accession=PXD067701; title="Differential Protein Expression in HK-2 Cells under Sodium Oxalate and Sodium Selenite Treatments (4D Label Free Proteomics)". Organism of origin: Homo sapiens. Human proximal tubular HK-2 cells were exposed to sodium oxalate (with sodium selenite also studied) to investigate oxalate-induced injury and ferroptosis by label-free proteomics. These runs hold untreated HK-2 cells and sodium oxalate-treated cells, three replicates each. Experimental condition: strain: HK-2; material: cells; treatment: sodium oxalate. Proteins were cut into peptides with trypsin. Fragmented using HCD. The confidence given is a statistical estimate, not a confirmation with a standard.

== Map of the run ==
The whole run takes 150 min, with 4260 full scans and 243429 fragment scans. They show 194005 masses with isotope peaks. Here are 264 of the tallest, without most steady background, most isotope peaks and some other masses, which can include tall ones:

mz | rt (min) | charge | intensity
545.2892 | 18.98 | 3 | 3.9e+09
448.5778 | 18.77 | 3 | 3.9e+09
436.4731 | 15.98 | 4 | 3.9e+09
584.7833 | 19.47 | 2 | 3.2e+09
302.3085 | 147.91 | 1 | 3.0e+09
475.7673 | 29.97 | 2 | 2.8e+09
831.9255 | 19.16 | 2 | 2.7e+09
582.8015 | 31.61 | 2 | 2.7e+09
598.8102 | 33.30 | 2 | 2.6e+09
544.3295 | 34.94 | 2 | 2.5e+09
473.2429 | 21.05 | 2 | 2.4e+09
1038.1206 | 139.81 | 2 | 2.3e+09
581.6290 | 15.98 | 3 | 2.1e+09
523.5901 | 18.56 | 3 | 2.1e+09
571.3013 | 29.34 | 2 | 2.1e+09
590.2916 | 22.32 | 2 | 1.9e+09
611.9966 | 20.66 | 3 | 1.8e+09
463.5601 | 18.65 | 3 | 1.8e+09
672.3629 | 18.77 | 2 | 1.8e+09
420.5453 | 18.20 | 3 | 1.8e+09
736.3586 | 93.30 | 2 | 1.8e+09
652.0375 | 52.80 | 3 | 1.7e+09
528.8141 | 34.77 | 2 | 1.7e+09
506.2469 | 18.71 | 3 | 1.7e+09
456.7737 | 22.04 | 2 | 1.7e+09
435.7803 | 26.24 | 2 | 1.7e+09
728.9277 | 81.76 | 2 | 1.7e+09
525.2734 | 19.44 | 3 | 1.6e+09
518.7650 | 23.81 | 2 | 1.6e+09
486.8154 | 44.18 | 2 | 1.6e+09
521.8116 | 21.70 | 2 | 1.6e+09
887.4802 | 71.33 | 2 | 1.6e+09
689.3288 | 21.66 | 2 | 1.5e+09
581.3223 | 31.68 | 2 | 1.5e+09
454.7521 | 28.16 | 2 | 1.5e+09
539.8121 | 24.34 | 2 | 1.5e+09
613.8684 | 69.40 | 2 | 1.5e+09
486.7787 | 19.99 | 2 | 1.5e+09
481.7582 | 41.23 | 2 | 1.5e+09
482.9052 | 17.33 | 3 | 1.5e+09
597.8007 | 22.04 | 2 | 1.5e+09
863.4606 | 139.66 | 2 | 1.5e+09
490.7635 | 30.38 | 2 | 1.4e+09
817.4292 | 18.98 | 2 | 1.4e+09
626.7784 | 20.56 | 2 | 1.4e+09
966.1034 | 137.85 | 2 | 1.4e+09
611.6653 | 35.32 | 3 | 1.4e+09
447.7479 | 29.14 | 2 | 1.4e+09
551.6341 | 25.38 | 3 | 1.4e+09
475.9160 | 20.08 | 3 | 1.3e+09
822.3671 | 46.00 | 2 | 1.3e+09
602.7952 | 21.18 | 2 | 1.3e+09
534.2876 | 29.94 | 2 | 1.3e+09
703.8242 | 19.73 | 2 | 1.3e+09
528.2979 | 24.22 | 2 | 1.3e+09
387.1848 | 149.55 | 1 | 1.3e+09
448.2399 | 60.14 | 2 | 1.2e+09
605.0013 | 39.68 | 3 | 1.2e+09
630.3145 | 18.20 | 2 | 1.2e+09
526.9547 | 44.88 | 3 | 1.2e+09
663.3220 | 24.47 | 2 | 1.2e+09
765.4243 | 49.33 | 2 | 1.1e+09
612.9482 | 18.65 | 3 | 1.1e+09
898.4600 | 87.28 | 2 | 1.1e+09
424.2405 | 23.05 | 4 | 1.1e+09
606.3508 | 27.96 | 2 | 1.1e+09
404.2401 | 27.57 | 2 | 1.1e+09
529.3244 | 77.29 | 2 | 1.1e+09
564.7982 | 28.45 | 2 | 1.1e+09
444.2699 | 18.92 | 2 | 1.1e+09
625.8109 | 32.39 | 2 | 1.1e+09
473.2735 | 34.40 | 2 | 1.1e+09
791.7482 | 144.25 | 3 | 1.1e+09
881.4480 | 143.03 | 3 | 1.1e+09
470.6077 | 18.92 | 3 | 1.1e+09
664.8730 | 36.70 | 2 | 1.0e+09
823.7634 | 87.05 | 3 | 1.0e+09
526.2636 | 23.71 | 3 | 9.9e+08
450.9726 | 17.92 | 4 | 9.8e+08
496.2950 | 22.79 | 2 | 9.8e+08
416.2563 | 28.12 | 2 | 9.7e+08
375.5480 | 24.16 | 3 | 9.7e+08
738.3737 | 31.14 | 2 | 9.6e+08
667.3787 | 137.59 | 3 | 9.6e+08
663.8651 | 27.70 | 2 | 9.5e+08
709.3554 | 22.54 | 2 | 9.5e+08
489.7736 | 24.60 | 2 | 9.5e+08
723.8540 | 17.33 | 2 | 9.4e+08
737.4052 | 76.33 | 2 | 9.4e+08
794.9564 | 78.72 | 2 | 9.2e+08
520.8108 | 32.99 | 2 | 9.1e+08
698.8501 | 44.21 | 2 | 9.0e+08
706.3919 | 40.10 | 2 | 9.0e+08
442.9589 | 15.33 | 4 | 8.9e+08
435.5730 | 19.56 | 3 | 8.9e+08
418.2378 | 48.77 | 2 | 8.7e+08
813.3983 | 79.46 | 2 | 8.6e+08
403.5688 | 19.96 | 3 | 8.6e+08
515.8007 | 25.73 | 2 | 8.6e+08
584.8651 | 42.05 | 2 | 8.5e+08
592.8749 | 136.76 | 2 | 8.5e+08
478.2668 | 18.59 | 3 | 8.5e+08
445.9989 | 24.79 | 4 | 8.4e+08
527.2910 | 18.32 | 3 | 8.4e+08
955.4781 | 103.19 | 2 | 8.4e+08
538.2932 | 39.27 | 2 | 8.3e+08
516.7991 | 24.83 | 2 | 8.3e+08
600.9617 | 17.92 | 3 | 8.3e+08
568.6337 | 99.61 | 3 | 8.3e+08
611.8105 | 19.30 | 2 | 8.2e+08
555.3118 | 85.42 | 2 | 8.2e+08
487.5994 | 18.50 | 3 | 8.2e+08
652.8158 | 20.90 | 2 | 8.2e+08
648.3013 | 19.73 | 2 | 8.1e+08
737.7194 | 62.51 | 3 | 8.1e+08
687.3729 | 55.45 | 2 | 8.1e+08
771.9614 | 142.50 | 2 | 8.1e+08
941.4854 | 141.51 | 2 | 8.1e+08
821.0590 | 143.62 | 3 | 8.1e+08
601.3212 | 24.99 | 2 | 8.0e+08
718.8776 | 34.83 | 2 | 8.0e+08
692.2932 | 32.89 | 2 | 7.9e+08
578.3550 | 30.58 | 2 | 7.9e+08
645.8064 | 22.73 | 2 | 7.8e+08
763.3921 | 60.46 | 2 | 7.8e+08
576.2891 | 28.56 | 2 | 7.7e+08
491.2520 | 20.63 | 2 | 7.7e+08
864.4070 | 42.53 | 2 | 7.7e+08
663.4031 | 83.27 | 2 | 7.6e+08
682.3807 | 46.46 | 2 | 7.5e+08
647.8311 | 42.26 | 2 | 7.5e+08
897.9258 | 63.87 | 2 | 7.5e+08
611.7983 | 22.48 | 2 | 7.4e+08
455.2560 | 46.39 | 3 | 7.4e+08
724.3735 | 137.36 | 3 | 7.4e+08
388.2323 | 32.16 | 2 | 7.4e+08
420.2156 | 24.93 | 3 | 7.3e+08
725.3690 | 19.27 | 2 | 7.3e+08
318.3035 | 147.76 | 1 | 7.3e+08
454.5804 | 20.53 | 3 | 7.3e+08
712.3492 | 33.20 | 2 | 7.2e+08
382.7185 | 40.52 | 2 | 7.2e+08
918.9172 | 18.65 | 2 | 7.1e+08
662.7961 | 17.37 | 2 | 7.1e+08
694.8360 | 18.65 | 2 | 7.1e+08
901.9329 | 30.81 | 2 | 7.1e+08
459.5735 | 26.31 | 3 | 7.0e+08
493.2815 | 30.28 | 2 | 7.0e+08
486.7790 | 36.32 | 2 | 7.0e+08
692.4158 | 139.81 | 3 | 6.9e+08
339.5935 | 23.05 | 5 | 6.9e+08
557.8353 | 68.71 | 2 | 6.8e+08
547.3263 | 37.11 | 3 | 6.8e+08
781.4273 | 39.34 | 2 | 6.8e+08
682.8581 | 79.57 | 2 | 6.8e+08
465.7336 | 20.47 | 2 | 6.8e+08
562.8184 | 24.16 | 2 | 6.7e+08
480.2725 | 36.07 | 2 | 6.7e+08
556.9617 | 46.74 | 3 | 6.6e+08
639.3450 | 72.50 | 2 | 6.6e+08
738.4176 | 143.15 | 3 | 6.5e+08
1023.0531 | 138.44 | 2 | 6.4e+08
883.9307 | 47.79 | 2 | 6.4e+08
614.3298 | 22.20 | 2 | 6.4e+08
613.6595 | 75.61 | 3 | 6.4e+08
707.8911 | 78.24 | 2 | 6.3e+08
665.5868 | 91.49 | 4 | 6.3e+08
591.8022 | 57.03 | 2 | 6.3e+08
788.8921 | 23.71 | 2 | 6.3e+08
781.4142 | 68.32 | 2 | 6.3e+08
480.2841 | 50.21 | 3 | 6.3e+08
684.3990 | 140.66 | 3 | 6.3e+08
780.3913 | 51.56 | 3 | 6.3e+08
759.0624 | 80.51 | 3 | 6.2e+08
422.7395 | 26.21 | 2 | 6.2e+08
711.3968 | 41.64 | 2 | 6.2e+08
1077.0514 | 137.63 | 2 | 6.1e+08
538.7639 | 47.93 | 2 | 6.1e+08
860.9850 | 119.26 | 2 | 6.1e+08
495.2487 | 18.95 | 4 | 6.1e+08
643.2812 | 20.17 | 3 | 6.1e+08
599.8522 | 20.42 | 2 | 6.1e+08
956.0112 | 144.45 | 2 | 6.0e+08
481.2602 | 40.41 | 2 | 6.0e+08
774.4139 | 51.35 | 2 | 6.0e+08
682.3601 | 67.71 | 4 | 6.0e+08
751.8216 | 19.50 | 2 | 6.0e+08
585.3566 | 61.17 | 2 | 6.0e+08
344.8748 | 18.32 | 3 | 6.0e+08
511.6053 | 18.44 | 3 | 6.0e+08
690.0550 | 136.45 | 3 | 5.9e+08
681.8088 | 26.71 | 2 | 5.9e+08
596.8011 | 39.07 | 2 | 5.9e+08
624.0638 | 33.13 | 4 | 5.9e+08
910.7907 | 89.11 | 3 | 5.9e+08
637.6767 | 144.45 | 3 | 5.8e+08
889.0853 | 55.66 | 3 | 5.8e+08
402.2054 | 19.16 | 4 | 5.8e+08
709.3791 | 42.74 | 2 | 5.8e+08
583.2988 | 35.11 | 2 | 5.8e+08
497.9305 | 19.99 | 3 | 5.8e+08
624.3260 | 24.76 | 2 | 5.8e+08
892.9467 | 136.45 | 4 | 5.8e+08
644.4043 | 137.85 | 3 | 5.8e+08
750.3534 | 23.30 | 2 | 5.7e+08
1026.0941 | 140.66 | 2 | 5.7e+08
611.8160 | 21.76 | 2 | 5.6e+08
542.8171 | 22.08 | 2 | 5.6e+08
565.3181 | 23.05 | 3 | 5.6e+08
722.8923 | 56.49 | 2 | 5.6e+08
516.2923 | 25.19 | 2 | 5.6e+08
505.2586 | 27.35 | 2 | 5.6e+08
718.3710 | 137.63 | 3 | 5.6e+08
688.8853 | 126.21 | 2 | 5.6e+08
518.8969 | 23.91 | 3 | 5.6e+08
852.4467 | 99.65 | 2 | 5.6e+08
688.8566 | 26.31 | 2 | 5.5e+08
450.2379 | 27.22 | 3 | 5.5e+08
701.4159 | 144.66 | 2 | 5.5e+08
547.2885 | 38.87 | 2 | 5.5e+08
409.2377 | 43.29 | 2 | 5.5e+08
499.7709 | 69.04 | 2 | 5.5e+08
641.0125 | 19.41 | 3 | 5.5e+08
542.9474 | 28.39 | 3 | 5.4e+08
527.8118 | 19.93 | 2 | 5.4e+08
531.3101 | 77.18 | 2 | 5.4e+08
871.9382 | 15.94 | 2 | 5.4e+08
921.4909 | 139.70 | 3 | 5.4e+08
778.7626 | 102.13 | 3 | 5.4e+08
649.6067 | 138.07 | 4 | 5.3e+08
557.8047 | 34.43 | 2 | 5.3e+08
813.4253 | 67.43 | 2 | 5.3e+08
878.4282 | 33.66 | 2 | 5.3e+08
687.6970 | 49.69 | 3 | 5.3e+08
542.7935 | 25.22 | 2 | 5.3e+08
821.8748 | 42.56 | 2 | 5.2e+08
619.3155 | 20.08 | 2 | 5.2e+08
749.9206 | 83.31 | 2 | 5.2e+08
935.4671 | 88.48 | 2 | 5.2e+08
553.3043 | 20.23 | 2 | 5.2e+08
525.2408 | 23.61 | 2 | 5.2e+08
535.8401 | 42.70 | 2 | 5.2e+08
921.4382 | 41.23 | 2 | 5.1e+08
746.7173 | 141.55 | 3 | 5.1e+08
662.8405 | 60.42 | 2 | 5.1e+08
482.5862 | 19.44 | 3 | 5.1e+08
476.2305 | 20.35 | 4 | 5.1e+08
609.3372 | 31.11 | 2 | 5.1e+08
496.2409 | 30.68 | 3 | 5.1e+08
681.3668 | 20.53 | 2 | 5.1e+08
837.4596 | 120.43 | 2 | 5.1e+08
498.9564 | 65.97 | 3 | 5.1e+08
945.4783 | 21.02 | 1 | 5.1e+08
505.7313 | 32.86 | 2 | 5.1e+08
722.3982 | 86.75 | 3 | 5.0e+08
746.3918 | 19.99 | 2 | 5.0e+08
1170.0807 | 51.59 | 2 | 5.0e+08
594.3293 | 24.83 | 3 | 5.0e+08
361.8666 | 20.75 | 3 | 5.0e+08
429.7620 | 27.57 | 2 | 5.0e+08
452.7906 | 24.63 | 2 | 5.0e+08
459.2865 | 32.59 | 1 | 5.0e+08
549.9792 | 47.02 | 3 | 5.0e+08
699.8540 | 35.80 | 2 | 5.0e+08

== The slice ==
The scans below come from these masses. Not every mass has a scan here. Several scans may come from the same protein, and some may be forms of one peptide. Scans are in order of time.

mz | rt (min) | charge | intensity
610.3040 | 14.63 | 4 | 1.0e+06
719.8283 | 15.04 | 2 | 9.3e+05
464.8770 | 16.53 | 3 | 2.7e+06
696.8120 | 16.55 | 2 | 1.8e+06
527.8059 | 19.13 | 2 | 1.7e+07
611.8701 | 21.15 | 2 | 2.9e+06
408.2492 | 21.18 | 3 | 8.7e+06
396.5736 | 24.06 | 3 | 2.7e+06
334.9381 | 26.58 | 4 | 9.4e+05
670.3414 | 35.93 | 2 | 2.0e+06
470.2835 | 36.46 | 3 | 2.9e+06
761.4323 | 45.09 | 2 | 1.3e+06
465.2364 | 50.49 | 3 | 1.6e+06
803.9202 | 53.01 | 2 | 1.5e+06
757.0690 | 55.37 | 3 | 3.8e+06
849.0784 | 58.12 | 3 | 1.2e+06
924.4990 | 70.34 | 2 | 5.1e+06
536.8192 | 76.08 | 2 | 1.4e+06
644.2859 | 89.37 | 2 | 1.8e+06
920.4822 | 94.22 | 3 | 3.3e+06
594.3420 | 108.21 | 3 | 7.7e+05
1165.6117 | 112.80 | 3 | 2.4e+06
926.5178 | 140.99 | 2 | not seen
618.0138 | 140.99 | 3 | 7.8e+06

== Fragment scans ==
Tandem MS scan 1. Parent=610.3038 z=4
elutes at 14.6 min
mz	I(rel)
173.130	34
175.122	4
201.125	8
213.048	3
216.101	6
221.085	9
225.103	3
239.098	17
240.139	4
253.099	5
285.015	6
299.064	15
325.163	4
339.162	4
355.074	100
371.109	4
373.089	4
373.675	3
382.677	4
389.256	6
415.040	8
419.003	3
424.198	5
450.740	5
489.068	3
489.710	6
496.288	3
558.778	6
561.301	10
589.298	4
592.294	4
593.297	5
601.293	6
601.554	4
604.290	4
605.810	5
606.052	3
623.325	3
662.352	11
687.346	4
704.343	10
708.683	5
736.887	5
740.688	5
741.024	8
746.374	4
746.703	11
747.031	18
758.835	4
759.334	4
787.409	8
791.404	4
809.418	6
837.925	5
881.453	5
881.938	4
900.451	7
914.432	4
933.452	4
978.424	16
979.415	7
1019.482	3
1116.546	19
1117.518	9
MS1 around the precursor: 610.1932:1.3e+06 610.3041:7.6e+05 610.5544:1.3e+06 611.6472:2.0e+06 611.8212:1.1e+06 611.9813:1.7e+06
Best hit: TVDHSHSTTVEKPNNETGDITR [0.99]
From: Zinc finger FYVE domain-containing protein 16 (ZFYVE16, Q7Z3T8)
Explained peaks: 173.130 a2 | 175.122 y1 | 201.125 b2 | 339.162 b6^2 | 373.675 b7-H2O^2 | 382.677 b7^2 | 389.256 y3 | 424.198 b8-H2O^2 | 558.778 y10^2 | 561.301 y5 | 605.810 parent-H2O^4 | 606.052 parent-NH3^4 | 662.352 y6 | 687.346 y12^2 | 736.887 y13^2 | 746.703 y20^3 | 787.409 y14^2 | 791.404 y7 | 837.925 y15^2 | 881.453 y16^2 | 1019.482 y9 | 1116.546 y10

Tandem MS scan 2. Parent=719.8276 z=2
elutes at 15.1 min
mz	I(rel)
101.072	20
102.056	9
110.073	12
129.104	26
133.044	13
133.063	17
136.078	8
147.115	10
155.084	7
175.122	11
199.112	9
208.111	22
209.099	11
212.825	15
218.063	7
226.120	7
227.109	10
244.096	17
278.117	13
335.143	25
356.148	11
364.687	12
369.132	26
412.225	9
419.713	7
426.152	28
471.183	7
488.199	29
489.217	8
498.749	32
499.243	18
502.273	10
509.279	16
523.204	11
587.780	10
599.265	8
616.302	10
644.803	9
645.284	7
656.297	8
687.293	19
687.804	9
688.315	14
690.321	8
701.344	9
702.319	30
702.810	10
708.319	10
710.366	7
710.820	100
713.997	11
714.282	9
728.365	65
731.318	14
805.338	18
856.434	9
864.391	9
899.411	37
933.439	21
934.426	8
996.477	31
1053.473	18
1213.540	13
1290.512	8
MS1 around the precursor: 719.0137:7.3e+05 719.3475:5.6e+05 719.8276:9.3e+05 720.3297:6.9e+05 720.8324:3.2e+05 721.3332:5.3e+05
Best hit: QPC(+57.02)GPPADKPEEN [0.99]
From: Splicing factor 3B subunit 5 (SF3B5, Q9BWJ5)
Explained peaks: 101.072 a1 | 102.056 E immonium | 133.044 C(cam) immonium | 133.063 y1 | 155.084 int GP | 208.111 b2-H2O | 226.120 b2 | 244.096 y2-H2O | 356.148 int PEE | 426.152 b4-NH3 | 488.199 y4 | 523.204 b5-NH3 | 599.265 y5-NH3 | 616.302 y5 | 645.284 b12-NH3^2 | 708.319 b7 | 710.820 parent-H2O^2 | 714.282 y6-NH3 | 731.318 y6 | 805.338 b8-H2O | 899.411 y8 | 933.439 b9-H2O | 934.426 b9-NH3 | 996.477 y9 | 1053.473 y10

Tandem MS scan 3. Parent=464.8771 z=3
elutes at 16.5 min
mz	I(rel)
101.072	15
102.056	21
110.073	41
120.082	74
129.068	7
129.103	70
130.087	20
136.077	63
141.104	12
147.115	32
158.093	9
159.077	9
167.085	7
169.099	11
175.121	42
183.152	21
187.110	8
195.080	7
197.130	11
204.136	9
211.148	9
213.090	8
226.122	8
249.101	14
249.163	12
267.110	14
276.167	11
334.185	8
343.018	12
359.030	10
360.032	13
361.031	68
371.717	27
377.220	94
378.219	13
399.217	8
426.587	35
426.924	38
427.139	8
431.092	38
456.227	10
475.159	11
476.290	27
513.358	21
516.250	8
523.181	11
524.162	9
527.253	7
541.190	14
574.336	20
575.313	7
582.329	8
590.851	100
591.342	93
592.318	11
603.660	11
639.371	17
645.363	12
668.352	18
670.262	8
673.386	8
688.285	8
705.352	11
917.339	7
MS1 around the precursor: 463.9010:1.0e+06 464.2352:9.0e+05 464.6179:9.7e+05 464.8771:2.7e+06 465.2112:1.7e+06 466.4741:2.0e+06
Best hit: EHC(+57.02)NFNDVTTR [0.99]
From: CD59 glycoprotein (CD59, P13987)
Explained peaks: 102.056 a1 | 110.073 H immonium | 120.082 F immonium | 158.093 y1-NH3 | 175.121 y1 | 249.101 b2-H2O | 267.110 b2 | 276.167 y2 | 377.220 y3 | 427.139 b3 | 476.290 y4 | 523.181 b4-H2O | 524.162 b4-NH3 | 541.190 b4 | 705.352 y6 | 917.339 b7

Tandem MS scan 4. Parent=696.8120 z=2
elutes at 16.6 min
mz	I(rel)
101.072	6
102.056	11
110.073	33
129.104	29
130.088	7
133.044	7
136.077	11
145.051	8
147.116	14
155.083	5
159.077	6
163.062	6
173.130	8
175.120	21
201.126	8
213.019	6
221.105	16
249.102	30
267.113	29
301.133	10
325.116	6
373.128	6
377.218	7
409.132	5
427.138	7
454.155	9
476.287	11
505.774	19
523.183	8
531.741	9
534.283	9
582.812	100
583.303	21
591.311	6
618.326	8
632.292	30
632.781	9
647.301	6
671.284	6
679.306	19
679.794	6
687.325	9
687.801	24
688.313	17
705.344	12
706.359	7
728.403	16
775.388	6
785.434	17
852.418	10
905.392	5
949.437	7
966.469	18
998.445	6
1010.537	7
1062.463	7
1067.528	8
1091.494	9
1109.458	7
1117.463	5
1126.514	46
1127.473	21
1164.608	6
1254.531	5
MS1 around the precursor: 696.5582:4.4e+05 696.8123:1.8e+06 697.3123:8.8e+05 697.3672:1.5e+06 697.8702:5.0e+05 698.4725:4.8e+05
The same neutral mass as scan 3, at another charge and at about the same time. The peaks in common include that scan's b2, b3, y1, y3, y4 and y6.
Best hit: EHC(+57.02)NFNDVTTR [0.99]
From: CD59 glycoprotein (CD59, P13987)
Explained peaks: 102.056 a1 | 110.073 H immonium | 133.044 C(cam) immonium | 175.120 y1 | 249.102 b2-H2O | 267.113 b2 | 377.218 y3 | 409.132 b3-H2O | 427.138 b3 | 476.287 y4 | 523.183 b4-H2O | 591.311 y5 | 632.292 y10^2 | 687.801 parent-H2O^2 | 688.313 y6-NH3 | 705.344 y6 | 852.418 y7 | 949.437 y8-NH3 | 966.469 y8 | 1109.458 y9-NH3 | 1117.463 b9 | 1126.514 y9

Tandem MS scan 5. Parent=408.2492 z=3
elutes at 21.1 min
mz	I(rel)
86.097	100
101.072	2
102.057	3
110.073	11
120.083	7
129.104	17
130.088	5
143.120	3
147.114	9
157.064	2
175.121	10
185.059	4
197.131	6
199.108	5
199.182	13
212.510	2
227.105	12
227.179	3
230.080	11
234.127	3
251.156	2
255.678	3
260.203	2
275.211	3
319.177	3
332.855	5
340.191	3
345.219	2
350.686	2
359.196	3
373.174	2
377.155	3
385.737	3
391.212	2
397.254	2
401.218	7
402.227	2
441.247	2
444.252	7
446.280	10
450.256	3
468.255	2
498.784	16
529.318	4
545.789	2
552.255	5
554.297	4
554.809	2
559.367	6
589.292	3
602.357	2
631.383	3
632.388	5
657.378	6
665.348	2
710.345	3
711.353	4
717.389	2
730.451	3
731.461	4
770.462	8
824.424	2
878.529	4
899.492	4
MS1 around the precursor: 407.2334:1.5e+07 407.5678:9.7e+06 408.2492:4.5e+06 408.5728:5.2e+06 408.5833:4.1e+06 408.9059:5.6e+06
Best hit: ILPEIQKPER [0.99]
From: Protein transport protein Sec61 subunit alpha isoform 1 (SEC61A1, P61619)
Explained peaks: 86.097 L/I immonium | 101.072 Q immonium | 102.057 E immonium | 175.121 y1 | 199.182 a2 | 227.105 int PE | 227.179 b2 | 340.191 int LPE | 385.737 y6^2 | 401.218 y3 | 441.247 y7-H2O^2 | 450.256 y7^2 | 498.784 y8^2 | 529.318 y4 | 657.378 y5 | 770.462 y6 | 899.492 y7

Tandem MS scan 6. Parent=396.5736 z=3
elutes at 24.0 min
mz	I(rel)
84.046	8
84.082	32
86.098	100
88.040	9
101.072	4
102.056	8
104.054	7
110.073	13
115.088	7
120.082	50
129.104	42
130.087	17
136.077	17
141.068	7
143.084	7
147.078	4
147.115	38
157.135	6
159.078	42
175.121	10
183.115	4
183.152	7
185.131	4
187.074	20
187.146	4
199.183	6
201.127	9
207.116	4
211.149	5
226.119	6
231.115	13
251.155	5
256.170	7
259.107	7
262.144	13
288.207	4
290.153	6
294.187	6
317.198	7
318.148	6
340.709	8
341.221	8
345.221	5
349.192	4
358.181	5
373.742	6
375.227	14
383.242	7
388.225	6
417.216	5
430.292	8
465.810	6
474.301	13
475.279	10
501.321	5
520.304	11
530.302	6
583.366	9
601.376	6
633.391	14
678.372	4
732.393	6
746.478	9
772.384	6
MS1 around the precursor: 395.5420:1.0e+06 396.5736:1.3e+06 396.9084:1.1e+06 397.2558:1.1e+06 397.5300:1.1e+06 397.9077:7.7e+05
Best hit: DAAALIIHHVK [0.99]
From: Paired amphipathic helix protein Sin3a (SIN3A, Q96ST3)
Explained peaks: 84.082 K-NH3 immonium | 86.098 L/I immonium | 88.040 a1 | 110.073 H immonium | 129.104 y1-H2O | 130.087 y1-NH3 | 147.115 y1 | 159.078 a2 | 187.074 b2 | 256.170 int AAL | 317.198 y5^2 | 373.742 y6^2 | 383.242 y3 | 465.810 y8^2 | 501.321 y9^2 | 520.304 y4 | 633.391 y5 | 746.478 y6

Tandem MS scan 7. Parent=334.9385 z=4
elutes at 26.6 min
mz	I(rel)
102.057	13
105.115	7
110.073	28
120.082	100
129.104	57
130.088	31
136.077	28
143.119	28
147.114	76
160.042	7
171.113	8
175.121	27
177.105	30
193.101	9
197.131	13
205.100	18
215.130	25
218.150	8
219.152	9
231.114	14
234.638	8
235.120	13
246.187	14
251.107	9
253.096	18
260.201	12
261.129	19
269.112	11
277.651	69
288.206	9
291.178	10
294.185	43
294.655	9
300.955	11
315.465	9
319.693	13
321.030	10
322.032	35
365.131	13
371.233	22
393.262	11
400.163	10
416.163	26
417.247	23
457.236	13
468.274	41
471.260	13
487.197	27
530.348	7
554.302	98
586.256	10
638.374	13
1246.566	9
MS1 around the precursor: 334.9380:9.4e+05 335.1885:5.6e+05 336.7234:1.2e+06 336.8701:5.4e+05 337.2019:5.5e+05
Best hit: DHYAVLGLGHVR [0.99]
From: DnaJ homolog subfamily C member 2 (DNAJC2, Q99543)
Explained peaks: 110.073 H immonium | 136.077 Y immonium | 175.121 y1 | 234.638 y4^2 | 253.096 b2 | 291.178 y5^2 | 319.693 y6^2 | 416.163 b3 | 417.247 y8-NH3^2 | 468.274 y4 | 487.197 b4 | 586.256 b5 | 638.374 y6

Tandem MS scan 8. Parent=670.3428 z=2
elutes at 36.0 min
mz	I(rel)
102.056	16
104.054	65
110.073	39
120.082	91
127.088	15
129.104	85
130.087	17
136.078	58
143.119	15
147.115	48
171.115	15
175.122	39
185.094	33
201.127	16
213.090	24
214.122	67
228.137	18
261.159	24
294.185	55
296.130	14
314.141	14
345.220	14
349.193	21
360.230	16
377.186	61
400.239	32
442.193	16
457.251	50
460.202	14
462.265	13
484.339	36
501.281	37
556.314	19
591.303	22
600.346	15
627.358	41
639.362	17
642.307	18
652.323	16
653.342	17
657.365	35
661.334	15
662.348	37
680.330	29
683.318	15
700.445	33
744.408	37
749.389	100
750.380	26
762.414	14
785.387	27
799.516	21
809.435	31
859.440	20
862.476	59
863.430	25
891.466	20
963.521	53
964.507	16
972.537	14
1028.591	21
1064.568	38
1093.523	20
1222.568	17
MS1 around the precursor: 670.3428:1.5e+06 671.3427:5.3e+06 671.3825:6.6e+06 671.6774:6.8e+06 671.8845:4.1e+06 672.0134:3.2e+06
Best hit: SGMTTLSAELSSR [0.99]
From: Runt-related transcription factor 1 (RUNX1, Q01196)
Explained peaks: 102.056 E immonium | 104.054 M immonium | 175.122 y1 | 349.193 y3 | 462.265 y4 | 591.303 y5 | 661.334 parent-H2O^2 | 662.348 y6 | 749.389 y7 | 862.476 y8 | 963.521 y9 | 1064.568 y10

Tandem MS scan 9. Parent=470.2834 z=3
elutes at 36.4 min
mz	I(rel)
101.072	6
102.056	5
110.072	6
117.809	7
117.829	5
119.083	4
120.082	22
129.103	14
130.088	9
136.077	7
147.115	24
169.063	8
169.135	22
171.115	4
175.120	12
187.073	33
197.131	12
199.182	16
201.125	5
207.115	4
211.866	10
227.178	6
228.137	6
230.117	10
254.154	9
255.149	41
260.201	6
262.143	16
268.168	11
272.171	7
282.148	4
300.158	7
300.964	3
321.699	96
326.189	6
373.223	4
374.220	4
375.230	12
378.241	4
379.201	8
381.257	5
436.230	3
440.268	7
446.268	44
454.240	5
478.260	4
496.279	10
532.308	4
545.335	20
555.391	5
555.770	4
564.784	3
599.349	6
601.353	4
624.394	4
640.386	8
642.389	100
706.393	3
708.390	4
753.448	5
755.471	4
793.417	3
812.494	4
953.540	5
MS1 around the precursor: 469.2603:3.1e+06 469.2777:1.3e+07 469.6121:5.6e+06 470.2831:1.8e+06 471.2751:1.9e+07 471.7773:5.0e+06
Best hit: no peptide assigned

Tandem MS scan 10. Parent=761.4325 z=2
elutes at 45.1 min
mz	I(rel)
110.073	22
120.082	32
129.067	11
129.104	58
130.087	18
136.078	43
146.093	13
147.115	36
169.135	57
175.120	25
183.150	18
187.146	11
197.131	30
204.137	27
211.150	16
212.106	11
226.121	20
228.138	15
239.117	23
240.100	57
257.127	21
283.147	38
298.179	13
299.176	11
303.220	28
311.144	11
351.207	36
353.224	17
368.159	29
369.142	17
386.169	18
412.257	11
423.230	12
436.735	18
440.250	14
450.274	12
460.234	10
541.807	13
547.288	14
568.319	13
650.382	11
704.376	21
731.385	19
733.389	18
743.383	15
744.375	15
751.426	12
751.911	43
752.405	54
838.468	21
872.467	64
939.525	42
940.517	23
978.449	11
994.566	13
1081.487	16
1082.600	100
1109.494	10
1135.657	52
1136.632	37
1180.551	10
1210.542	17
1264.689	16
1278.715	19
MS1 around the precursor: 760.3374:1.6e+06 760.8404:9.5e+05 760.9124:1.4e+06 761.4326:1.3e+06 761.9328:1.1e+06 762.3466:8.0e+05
Best hit: DKPVPLPAPEMTVK [0.90]
From: Bromodomain-containing protein 8 (BRD8, Q9H0E9)
Explained peaks: 129.104 y1-H2O | 130.087 y1-NH3 | 147.115 y1 | 226.121 b2-H2O | 412.257 a4 | 423.230 b4-NH3 | 436.735 y8^2 | 440.250 b4 | 541.807 y10^2 | 650.382 b6 | 704.376 y6 | 752.405 parent-H2O^2 | 872.467 y8 | 1082.600 y10 | 1278.715 y12
Further peaks fit a co-eluting peptide: QQEPVTSTSLVFGK (2+), giving 204.137 y2 | 257.127 b2 | 351.207 y3 | 386.169 b3 | 450.274 y4 | 939.525 y9 | 1264.689 y12

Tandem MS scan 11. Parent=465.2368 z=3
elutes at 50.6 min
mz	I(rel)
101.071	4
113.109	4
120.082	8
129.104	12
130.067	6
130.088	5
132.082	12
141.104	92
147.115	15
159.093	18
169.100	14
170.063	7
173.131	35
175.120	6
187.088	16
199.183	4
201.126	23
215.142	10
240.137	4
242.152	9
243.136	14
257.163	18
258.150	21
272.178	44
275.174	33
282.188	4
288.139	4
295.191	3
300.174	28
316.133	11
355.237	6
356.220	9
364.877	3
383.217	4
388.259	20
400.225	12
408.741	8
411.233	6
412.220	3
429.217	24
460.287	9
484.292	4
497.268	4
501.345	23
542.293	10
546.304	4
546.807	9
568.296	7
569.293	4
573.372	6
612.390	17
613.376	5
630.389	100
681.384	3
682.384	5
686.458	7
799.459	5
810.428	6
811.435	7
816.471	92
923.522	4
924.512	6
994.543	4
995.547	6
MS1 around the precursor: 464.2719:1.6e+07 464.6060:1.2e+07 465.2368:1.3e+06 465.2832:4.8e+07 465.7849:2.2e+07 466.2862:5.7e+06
Best hit: no reliable match

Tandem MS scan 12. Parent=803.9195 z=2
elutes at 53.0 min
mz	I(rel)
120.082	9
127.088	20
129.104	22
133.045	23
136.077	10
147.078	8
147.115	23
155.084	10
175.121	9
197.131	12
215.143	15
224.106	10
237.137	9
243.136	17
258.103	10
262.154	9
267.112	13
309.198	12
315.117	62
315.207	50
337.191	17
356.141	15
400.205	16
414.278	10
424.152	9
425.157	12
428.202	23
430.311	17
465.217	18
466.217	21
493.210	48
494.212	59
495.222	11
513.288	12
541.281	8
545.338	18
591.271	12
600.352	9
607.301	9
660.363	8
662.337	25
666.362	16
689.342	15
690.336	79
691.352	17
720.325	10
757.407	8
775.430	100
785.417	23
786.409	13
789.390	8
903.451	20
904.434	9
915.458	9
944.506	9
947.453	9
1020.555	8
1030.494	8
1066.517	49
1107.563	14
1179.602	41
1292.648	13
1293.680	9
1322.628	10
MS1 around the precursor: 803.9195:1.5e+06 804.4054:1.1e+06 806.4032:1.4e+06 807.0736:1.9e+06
Best hit: IEEQSGSYIWVPAK [0.80]
From: Disks large homolog 1 (DLG1, Q12959), if the peptide is right
Explained peaks: 129.104 y1-H2O | 136.077 Y immonium | 147.115 y1 | 215.143 a2 | 243.136 b2 | 315.207 y3 | 414.278 y4 | 600.352 y5 | 1020.555 y9 | 1107.563 y10 | 1292.648 b11

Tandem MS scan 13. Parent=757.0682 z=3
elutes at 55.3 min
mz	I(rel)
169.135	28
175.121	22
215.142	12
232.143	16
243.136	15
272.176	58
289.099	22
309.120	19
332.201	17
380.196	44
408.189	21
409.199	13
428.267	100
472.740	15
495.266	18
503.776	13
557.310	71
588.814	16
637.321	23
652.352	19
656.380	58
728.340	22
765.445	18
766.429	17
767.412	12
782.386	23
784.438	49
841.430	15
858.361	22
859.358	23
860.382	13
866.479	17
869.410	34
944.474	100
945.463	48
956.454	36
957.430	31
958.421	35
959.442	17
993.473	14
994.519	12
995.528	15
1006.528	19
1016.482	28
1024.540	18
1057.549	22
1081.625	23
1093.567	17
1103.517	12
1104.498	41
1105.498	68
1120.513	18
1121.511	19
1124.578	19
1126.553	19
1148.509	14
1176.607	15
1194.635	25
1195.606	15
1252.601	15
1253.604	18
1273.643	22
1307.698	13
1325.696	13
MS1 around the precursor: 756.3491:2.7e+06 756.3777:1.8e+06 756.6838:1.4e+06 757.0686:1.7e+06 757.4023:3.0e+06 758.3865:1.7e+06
Best hit: GTAITHALTSASTLC(+57.02)QVEPVGR [0.99]
From: DnaJ homolog subfamily C member 2 (DNAJC2, Q99543)
Explained peaks: 175.121 y1 | 232.143 y2 | 428.267 y4 | 472.740 y8^2 | 503.776 b11-H2O^2 | 557.310 y5 | 652.352 b7 | 656.380 y6 | 765.445 b8 | 766.429 y7-H2O | 767.412 y7-NH3 | 784.438 y7 | 866.479 b9 | 944.474 y8 | 1006.528 b11-H2O | 1024.540 b11 | 1057.549 y9 | 1093.567 b12-H2O | 1194.635 b13-H2O | 1307.698 b14-H2O

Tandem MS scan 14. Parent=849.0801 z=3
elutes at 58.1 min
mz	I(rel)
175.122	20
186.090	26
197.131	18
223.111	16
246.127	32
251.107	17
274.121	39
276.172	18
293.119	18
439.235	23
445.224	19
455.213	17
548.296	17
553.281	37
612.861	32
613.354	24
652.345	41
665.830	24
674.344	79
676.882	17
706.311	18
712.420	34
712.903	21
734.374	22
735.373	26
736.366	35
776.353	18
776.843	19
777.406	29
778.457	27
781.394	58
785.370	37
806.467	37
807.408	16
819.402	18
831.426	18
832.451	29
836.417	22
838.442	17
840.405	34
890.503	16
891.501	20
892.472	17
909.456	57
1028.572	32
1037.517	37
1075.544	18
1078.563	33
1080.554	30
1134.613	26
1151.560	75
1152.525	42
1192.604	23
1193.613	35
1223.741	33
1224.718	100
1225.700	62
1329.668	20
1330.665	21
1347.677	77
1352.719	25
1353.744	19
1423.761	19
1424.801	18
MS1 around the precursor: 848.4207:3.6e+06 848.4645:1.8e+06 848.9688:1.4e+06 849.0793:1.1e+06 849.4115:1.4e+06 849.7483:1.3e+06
Best hit: GQEEYVLSYEPVNQQEVNYTR [0.99]
From: Disks large homolog 1 (DLG1, Q12959)
Explained peaks: 175.122 y1 | 186.090 b2 | 276.172 y2 | 439.235 y3 | 553.281 y4 | 652.345 y5 | 665.830 y11-NH3^2 | 674.344 y11^2 | 706.311 b6 | 781.394 y6 | 819.402 b7 | 909.456 y7 | 1037.517 y8 | 1151.560 y9 | 1329.668 y11-H2O | 1330.665 y11-NH3 | 1347.677 y11

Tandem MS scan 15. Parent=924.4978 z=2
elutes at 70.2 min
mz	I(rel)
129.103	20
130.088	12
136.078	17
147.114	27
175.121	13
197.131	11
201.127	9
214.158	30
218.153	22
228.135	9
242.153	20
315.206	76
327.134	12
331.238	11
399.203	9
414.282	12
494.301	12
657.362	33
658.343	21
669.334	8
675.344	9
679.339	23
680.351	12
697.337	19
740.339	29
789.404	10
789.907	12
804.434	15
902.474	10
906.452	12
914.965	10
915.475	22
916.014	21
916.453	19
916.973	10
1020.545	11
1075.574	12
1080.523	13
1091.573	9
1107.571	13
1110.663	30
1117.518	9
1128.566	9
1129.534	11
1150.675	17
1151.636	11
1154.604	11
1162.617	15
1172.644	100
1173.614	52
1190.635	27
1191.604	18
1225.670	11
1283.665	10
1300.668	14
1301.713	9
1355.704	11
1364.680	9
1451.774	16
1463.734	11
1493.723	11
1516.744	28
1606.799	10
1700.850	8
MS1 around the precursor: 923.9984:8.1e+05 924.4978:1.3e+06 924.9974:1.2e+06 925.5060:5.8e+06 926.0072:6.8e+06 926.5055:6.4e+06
Best hit: QIIEEQSGSYIWVPAK [0.99]
From: Disks large homolog 1 (DLG1, Q12959)
Explained peaks: 129.103 y1-H2O | 130.088 y1-NH3 | 136.078 Y immonium | 147.114 y1 | 201.127 y2-NH3 | 214.158 a2 | 218.153 y2 | 242.153 b2 | 315.206 y3 | 915.475 parent-H2O^2 | 1020.545 y9 | 1107.571 y10 | 1117.518 b10-H2O | 1364.680 y12 | 1493.723 y13 | 1516.744 b13-NH3 | 1606.799 y14

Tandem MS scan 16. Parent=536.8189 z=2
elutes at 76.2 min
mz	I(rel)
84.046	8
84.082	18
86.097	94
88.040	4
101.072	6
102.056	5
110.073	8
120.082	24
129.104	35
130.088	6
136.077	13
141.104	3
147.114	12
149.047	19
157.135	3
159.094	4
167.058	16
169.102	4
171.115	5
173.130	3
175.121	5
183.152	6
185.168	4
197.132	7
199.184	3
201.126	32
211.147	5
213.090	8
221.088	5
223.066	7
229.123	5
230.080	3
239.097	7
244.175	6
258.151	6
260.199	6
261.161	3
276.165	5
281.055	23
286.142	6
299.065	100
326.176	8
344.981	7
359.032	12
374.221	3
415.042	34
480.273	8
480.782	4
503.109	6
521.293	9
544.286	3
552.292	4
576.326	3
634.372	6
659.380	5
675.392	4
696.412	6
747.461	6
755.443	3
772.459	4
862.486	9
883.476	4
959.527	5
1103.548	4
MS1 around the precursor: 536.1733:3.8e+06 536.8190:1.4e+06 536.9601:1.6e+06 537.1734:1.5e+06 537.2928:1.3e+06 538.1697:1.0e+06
Best hit: IPDLLFAQR [0.95]
From: Paired amphipathic helix protein Sin3a (SIN3A, Q96ST3)
Explained peaks: 84.046 Q-NH3 immonium | 86.097 L/I immonium | 88.040 D immonium | 101.072 Q immonium | 120.082 F immonium | 175.121 y1 | 183.152 a2 | 211.147 b2 | 326.176 b3 | 374.221 y3 | 480.273 y8^2 | 521.293 y4 | 634.372 y5 | 747.461 y6 | 862.486 y7 | 959.527 y8

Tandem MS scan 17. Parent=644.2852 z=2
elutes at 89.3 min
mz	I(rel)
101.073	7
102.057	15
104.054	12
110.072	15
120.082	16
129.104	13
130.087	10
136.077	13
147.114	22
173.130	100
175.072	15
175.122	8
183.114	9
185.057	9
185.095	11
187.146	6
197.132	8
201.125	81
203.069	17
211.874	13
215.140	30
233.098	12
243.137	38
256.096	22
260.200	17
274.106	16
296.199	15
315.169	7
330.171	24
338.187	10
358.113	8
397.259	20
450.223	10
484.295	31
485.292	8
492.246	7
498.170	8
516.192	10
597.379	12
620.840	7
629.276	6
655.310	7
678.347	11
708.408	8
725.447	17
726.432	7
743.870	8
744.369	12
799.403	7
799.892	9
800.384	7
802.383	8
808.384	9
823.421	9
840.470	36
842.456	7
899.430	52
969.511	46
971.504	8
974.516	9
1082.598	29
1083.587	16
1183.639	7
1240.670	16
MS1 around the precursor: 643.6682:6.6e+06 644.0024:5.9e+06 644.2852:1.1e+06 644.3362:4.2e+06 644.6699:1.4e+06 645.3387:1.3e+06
Best hit: DSADPFYWMR [0.99]
From: Protein transport protein Sec61 subunit alpha isoform 1 (SEC61A1, P61619) (or a close relative)
Explained peaks: 104.054 M immonium | 120.082 F immonium | 136.077 Y immonium | 175.072 a2 | 175.122 y1 | 185.057 b2-H2O | 203.069 b2 | 256.096 b3-H2O | 274.106 b3 | 450.223 y6^2 | 492.246 y3 | 655.310 y4 | 802.383 y5 | 899.430 y6

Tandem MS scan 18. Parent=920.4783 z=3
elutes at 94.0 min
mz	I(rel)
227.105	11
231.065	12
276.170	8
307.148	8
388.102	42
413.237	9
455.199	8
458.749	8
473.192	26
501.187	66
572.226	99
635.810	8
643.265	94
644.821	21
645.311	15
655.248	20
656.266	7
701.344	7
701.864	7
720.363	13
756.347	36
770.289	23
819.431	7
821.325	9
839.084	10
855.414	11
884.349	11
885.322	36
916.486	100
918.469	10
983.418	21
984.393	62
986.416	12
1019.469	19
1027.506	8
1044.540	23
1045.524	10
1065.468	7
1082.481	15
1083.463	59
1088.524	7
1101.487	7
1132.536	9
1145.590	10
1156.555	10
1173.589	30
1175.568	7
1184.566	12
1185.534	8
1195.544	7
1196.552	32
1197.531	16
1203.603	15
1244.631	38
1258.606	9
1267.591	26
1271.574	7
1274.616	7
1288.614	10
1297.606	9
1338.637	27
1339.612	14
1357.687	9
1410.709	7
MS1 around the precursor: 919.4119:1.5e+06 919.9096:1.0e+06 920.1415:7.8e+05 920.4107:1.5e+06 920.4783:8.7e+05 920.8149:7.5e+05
Best hit: QKEVNEN(+0.98)FAIDLIAEQPVSEVETR [0.35] / QKEVN(+0.98)ENFAIDLIAEQPVSEVETR [0.35] / QKEVNENFAIDLIAEQPVSEVETR at M+1 [0.15]
From: NADH dehydrogenase [ubiquinone] iron-sulfur protein 6, mitochondrial (NDUFS6, O75380)
Explained peaks (top candidate): 276.170 y2 | 458.749 y8^2 | 645.311 b11^2 | 701.864 b12^2 | 720.363 y6 | 819.431 y7 | 916.486 y8 | 1044.540 y9 | 1156.555 y10-NH3 | 1173.589 y10 | 1244.631 y11

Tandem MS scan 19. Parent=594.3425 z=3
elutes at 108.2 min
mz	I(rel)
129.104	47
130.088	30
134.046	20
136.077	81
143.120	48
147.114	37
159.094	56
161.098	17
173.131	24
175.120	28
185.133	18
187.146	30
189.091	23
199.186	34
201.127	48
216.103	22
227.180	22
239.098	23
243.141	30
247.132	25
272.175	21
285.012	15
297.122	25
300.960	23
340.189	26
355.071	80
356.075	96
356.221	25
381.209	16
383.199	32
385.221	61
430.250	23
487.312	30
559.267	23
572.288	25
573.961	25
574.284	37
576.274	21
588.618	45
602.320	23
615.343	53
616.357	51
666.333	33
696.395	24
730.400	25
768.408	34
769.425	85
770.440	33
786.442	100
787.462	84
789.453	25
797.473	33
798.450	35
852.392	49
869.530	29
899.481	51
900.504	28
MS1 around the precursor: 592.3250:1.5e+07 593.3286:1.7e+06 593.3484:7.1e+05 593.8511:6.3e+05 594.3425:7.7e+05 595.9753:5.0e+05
Best hit: KSGSELPSILPEIWPK [0.90]
From: Sororin (CDCA5, Q96FF9)
Explained peaks: 129.104 y1-H2O | 130.088 y1-NH3 | 147.114 y1 | 159.094 W immonium | 272.175 y4^2 | 385.221 y6^2 | 430.250 y3 | 602.320 b6 | 768.408 b8-H2O | 769.425 y6 | 899.481 b9

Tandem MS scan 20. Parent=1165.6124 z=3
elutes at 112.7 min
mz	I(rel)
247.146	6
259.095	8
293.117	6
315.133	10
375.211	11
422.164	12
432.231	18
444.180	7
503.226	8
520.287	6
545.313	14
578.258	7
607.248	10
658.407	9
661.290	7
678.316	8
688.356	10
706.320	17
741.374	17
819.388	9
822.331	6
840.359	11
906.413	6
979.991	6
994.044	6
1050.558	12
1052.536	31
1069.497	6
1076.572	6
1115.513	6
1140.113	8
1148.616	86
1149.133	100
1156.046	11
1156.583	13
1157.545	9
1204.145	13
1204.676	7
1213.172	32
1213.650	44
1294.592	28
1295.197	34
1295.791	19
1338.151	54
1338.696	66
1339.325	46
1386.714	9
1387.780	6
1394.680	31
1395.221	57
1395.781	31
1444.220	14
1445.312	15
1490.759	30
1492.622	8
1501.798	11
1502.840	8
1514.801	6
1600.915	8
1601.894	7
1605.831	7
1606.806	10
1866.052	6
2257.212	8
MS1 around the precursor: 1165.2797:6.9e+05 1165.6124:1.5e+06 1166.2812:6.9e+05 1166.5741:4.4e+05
Against scan 14, the neutral mass is about 949.60 Da heavier. The peaks in common include scan 14's b6 and b7. Shifted by that mass, divided by the ion's charge: scan 14's y11^2 to 1149.133 (y20^2 here).
Best hit: GQEEYVLSYEPVNQQEVN(+0.98)YTRPVIILGPMK [0.75]
From: Disks large homolog 1 (DLG1, Q12959), if the peptide is right
Explained peaks: 315.133 b3 | 375.211 y3 | 432.231 y4 | 444.180 b4 | 545.313 y5 | 607.248 b5 | 658.407 y6 | 678.316 a6 | 706.320 b6 | 819.388 b7 | 906.413 b8 | 994.044 y17^2 | 1069.497 b9 | 1140.113 y20-H2O^2 | 1149.133 y20^2 | 1213.650 y21^2 | 1295.197 y22^2 | 1338.696 y23^2 | 1386.714 y24-NH3^2 | 1394.680 b12 | 1395.221 y24^2 | 1502.840 y13 | 1601.894 y14

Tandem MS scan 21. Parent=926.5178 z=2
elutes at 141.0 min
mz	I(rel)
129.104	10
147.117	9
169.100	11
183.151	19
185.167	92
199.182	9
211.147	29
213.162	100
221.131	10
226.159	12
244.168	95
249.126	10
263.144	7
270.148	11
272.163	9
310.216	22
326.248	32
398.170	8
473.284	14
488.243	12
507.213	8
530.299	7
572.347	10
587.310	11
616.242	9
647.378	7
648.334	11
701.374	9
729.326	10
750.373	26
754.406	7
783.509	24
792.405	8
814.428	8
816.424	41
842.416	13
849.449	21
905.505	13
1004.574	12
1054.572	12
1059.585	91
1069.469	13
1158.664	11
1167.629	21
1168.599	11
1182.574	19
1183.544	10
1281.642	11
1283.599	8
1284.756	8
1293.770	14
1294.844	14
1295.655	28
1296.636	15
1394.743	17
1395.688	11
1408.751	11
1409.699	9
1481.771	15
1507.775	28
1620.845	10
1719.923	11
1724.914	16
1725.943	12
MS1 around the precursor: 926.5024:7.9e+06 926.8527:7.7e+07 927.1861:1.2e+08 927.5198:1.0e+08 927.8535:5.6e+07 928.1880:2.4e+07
Best hit: SALVSNLYVISQMLSAR [0.80]
From: Protein transport protein Sec61 subunit alpha isoform 1 (SEC61A1, P61619), if the peptide is right
Explained peaks: 244.168 a3 | 272.163 b3 | 792.405 y7 | 905.505 y8 | 1004.574 y9 | 1167.629 y10 | 1394.743 y12 | 1481.771 y13

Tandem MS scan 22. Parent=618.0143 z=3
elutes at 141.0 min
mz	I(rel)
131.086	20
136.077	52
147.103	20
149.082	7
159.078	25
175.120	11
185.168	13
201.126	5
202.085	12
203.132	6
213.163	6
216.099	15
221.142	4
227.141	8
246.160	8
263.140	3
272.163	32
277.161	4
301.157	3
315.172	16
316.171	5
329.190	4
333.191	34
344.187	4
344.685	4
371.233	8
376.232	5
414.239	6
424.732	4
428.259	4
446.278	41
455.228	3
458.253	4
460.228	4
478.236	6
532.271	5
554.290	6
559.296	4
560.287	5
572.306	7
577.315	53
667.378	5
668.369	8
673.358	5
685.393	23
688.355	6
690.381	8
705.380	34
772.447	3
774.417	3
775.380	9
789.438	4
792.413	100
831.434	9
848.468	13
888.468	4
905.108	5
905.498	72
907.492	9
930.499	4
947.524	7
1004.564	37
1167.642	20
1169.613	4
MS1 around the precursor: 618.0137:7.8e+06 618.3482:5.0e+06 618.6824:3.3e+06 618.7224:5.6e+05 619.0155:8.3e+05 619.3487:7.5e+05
Best hit: SALVSNLYVISQMLSAR [0.99]
From: Protein transport protein Sec61 subunit alpha isoform 1 (SEC61A1, P61619)
Explained peaks: 136.077 Y immonium | 159.078 b2 | 175.120 y1 | 185.168 int LV-CO | 201.126 int IS | 202.085 int SN | 213.163 int LV | 216.099 int SQ | 246.160 y2 | 263.140 int YV | 272.163 b3 | 315.172 int SNL | 316.171 y3-NH3 | 333.191 y3 | 344.187 y6-H2O^2 | 344.685 y6-NH3^2 | 371.233 b4 | 414.239 int LVSN | 428.259 y4-H2O | 446.278 y4 | 460.228 int ISQM | 478.236 int SNLY | 554.290 b6-H2O | 560.287 y5-NH3 | 572.306 b6 | 577.315 y5 | 667.378 b7-H2O | 668.369 b7-NH3 | 685.393 b7 | 688.355 y6-NH3 | 705.380 y6 | 775.380 y7-NH3 | 792.413 y7 | 831.434 b8-NH3 | 848.468 b8 | 888.468 y8-NH3 | 905.498 y8 | 930.499 b9-NH3 | 947.524 b9 | 1004.564 y9 | 1167.642 y10

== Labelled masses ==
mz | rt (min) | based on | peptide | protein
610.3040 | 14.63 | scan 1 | TVDHSHSTTVEKPNNETGDITR | ZFYVE16
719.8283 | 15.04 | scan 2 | QPC(+57.02)GPPADKPEEN | SF3B5
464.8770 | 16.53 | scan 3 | EHC(+57.02)NFNDVTTR | CD59
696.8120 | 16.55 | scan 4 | EHC(+57.02)NFNDVTTR | CD59
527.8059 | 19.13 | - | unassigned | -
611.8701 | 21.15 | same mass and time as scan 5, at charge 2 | ILPEIQKPER | SEC61A1
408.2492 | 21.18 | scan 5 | ILPEIQKPER | SEC61A1
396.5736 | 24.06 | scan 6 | DAAALIIHHVK | SIN3A
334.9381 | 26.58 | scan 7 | DHYAVLGLGHVR | DNAJC2
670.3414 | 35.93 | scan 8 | SGMTTLSAELSSR | RUNX1
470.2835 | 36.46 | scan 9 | unassigned | -
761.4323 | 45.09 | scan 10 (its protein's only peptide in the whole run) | DKPVPLPAPEMTVK | BRD8 (rests on one peptide)
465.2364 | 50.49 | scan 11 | unassigned | -
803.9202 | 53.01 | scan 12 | IEEQSGSYIWVPAK (uncertain) | DLG1, if the peptide is right
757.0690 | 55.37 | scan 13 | GTAITHALTSASTLC(+57.02)QVEPVGR | DNAJC2
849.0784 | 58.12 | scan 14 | GQEEYVLSYEPVNQQEVNYTR | DLG1
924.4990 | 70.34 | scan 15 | QIIEEQSGSYIWVPAK | DLG1
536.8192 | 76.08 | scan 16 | IPDLLFAQR | SIN3A
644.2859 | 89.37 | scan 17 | DSADPFYWMR | SEC61A1 (or a close relative)
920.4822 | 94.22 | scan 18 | QKEVNEN(+0.98)FAIDLIAEQPVSEVETR (modification uncertain) | NDUFS6
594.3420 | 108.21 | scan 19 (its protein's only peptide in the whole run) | KSGSELPSILPEIWPK | CDCA5 (rests on one peptide)
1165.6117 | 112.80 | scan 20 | GQEEYVLSYEPVNQQEVN(+0.98)YTRPVIILGPMK (uncertain) | DLG1, if the peptide is right
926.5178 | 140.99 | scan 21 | SALVSNLYVISQMLSAR (uncertain) | SEC61A1, if the peptide is right
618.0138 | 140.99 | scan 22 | SALVSNLYVISQMLSAR | SEC61A1

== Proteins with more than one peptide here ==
- Scans 5, 17 and 22: 3 peptides of Protein transport protein Sec61 subunit alpha isoform 1 (SEC61A1, P61619). These scans cover residues 15-24, 57-66 and 295-311 of its 476 residues. 1 of the peptides could also come from a close relative. Scan 21 may belong here too.
- Scans 6 and 16: 2 peptides of Paired amphipathic helix protein Sin3a (SIN3A, Q96ST3). These scans cover residues 789-799 and 820-828 of its 1273 residues.
- Scans 7 and 13: 2 peptides of DnaJ homolog subfamily C member 2 (DNAJC2, Q99543). These scans cover residues 12-33 and 88-99 of its 621 residues.
- Scans 14 and 15: 2 peptides of Disks large homolog 1 (DLG1, Q12959). These scans cover residues 695-715 and 886-901 of its 904 residues. Scans 12 and 20 may belong here too.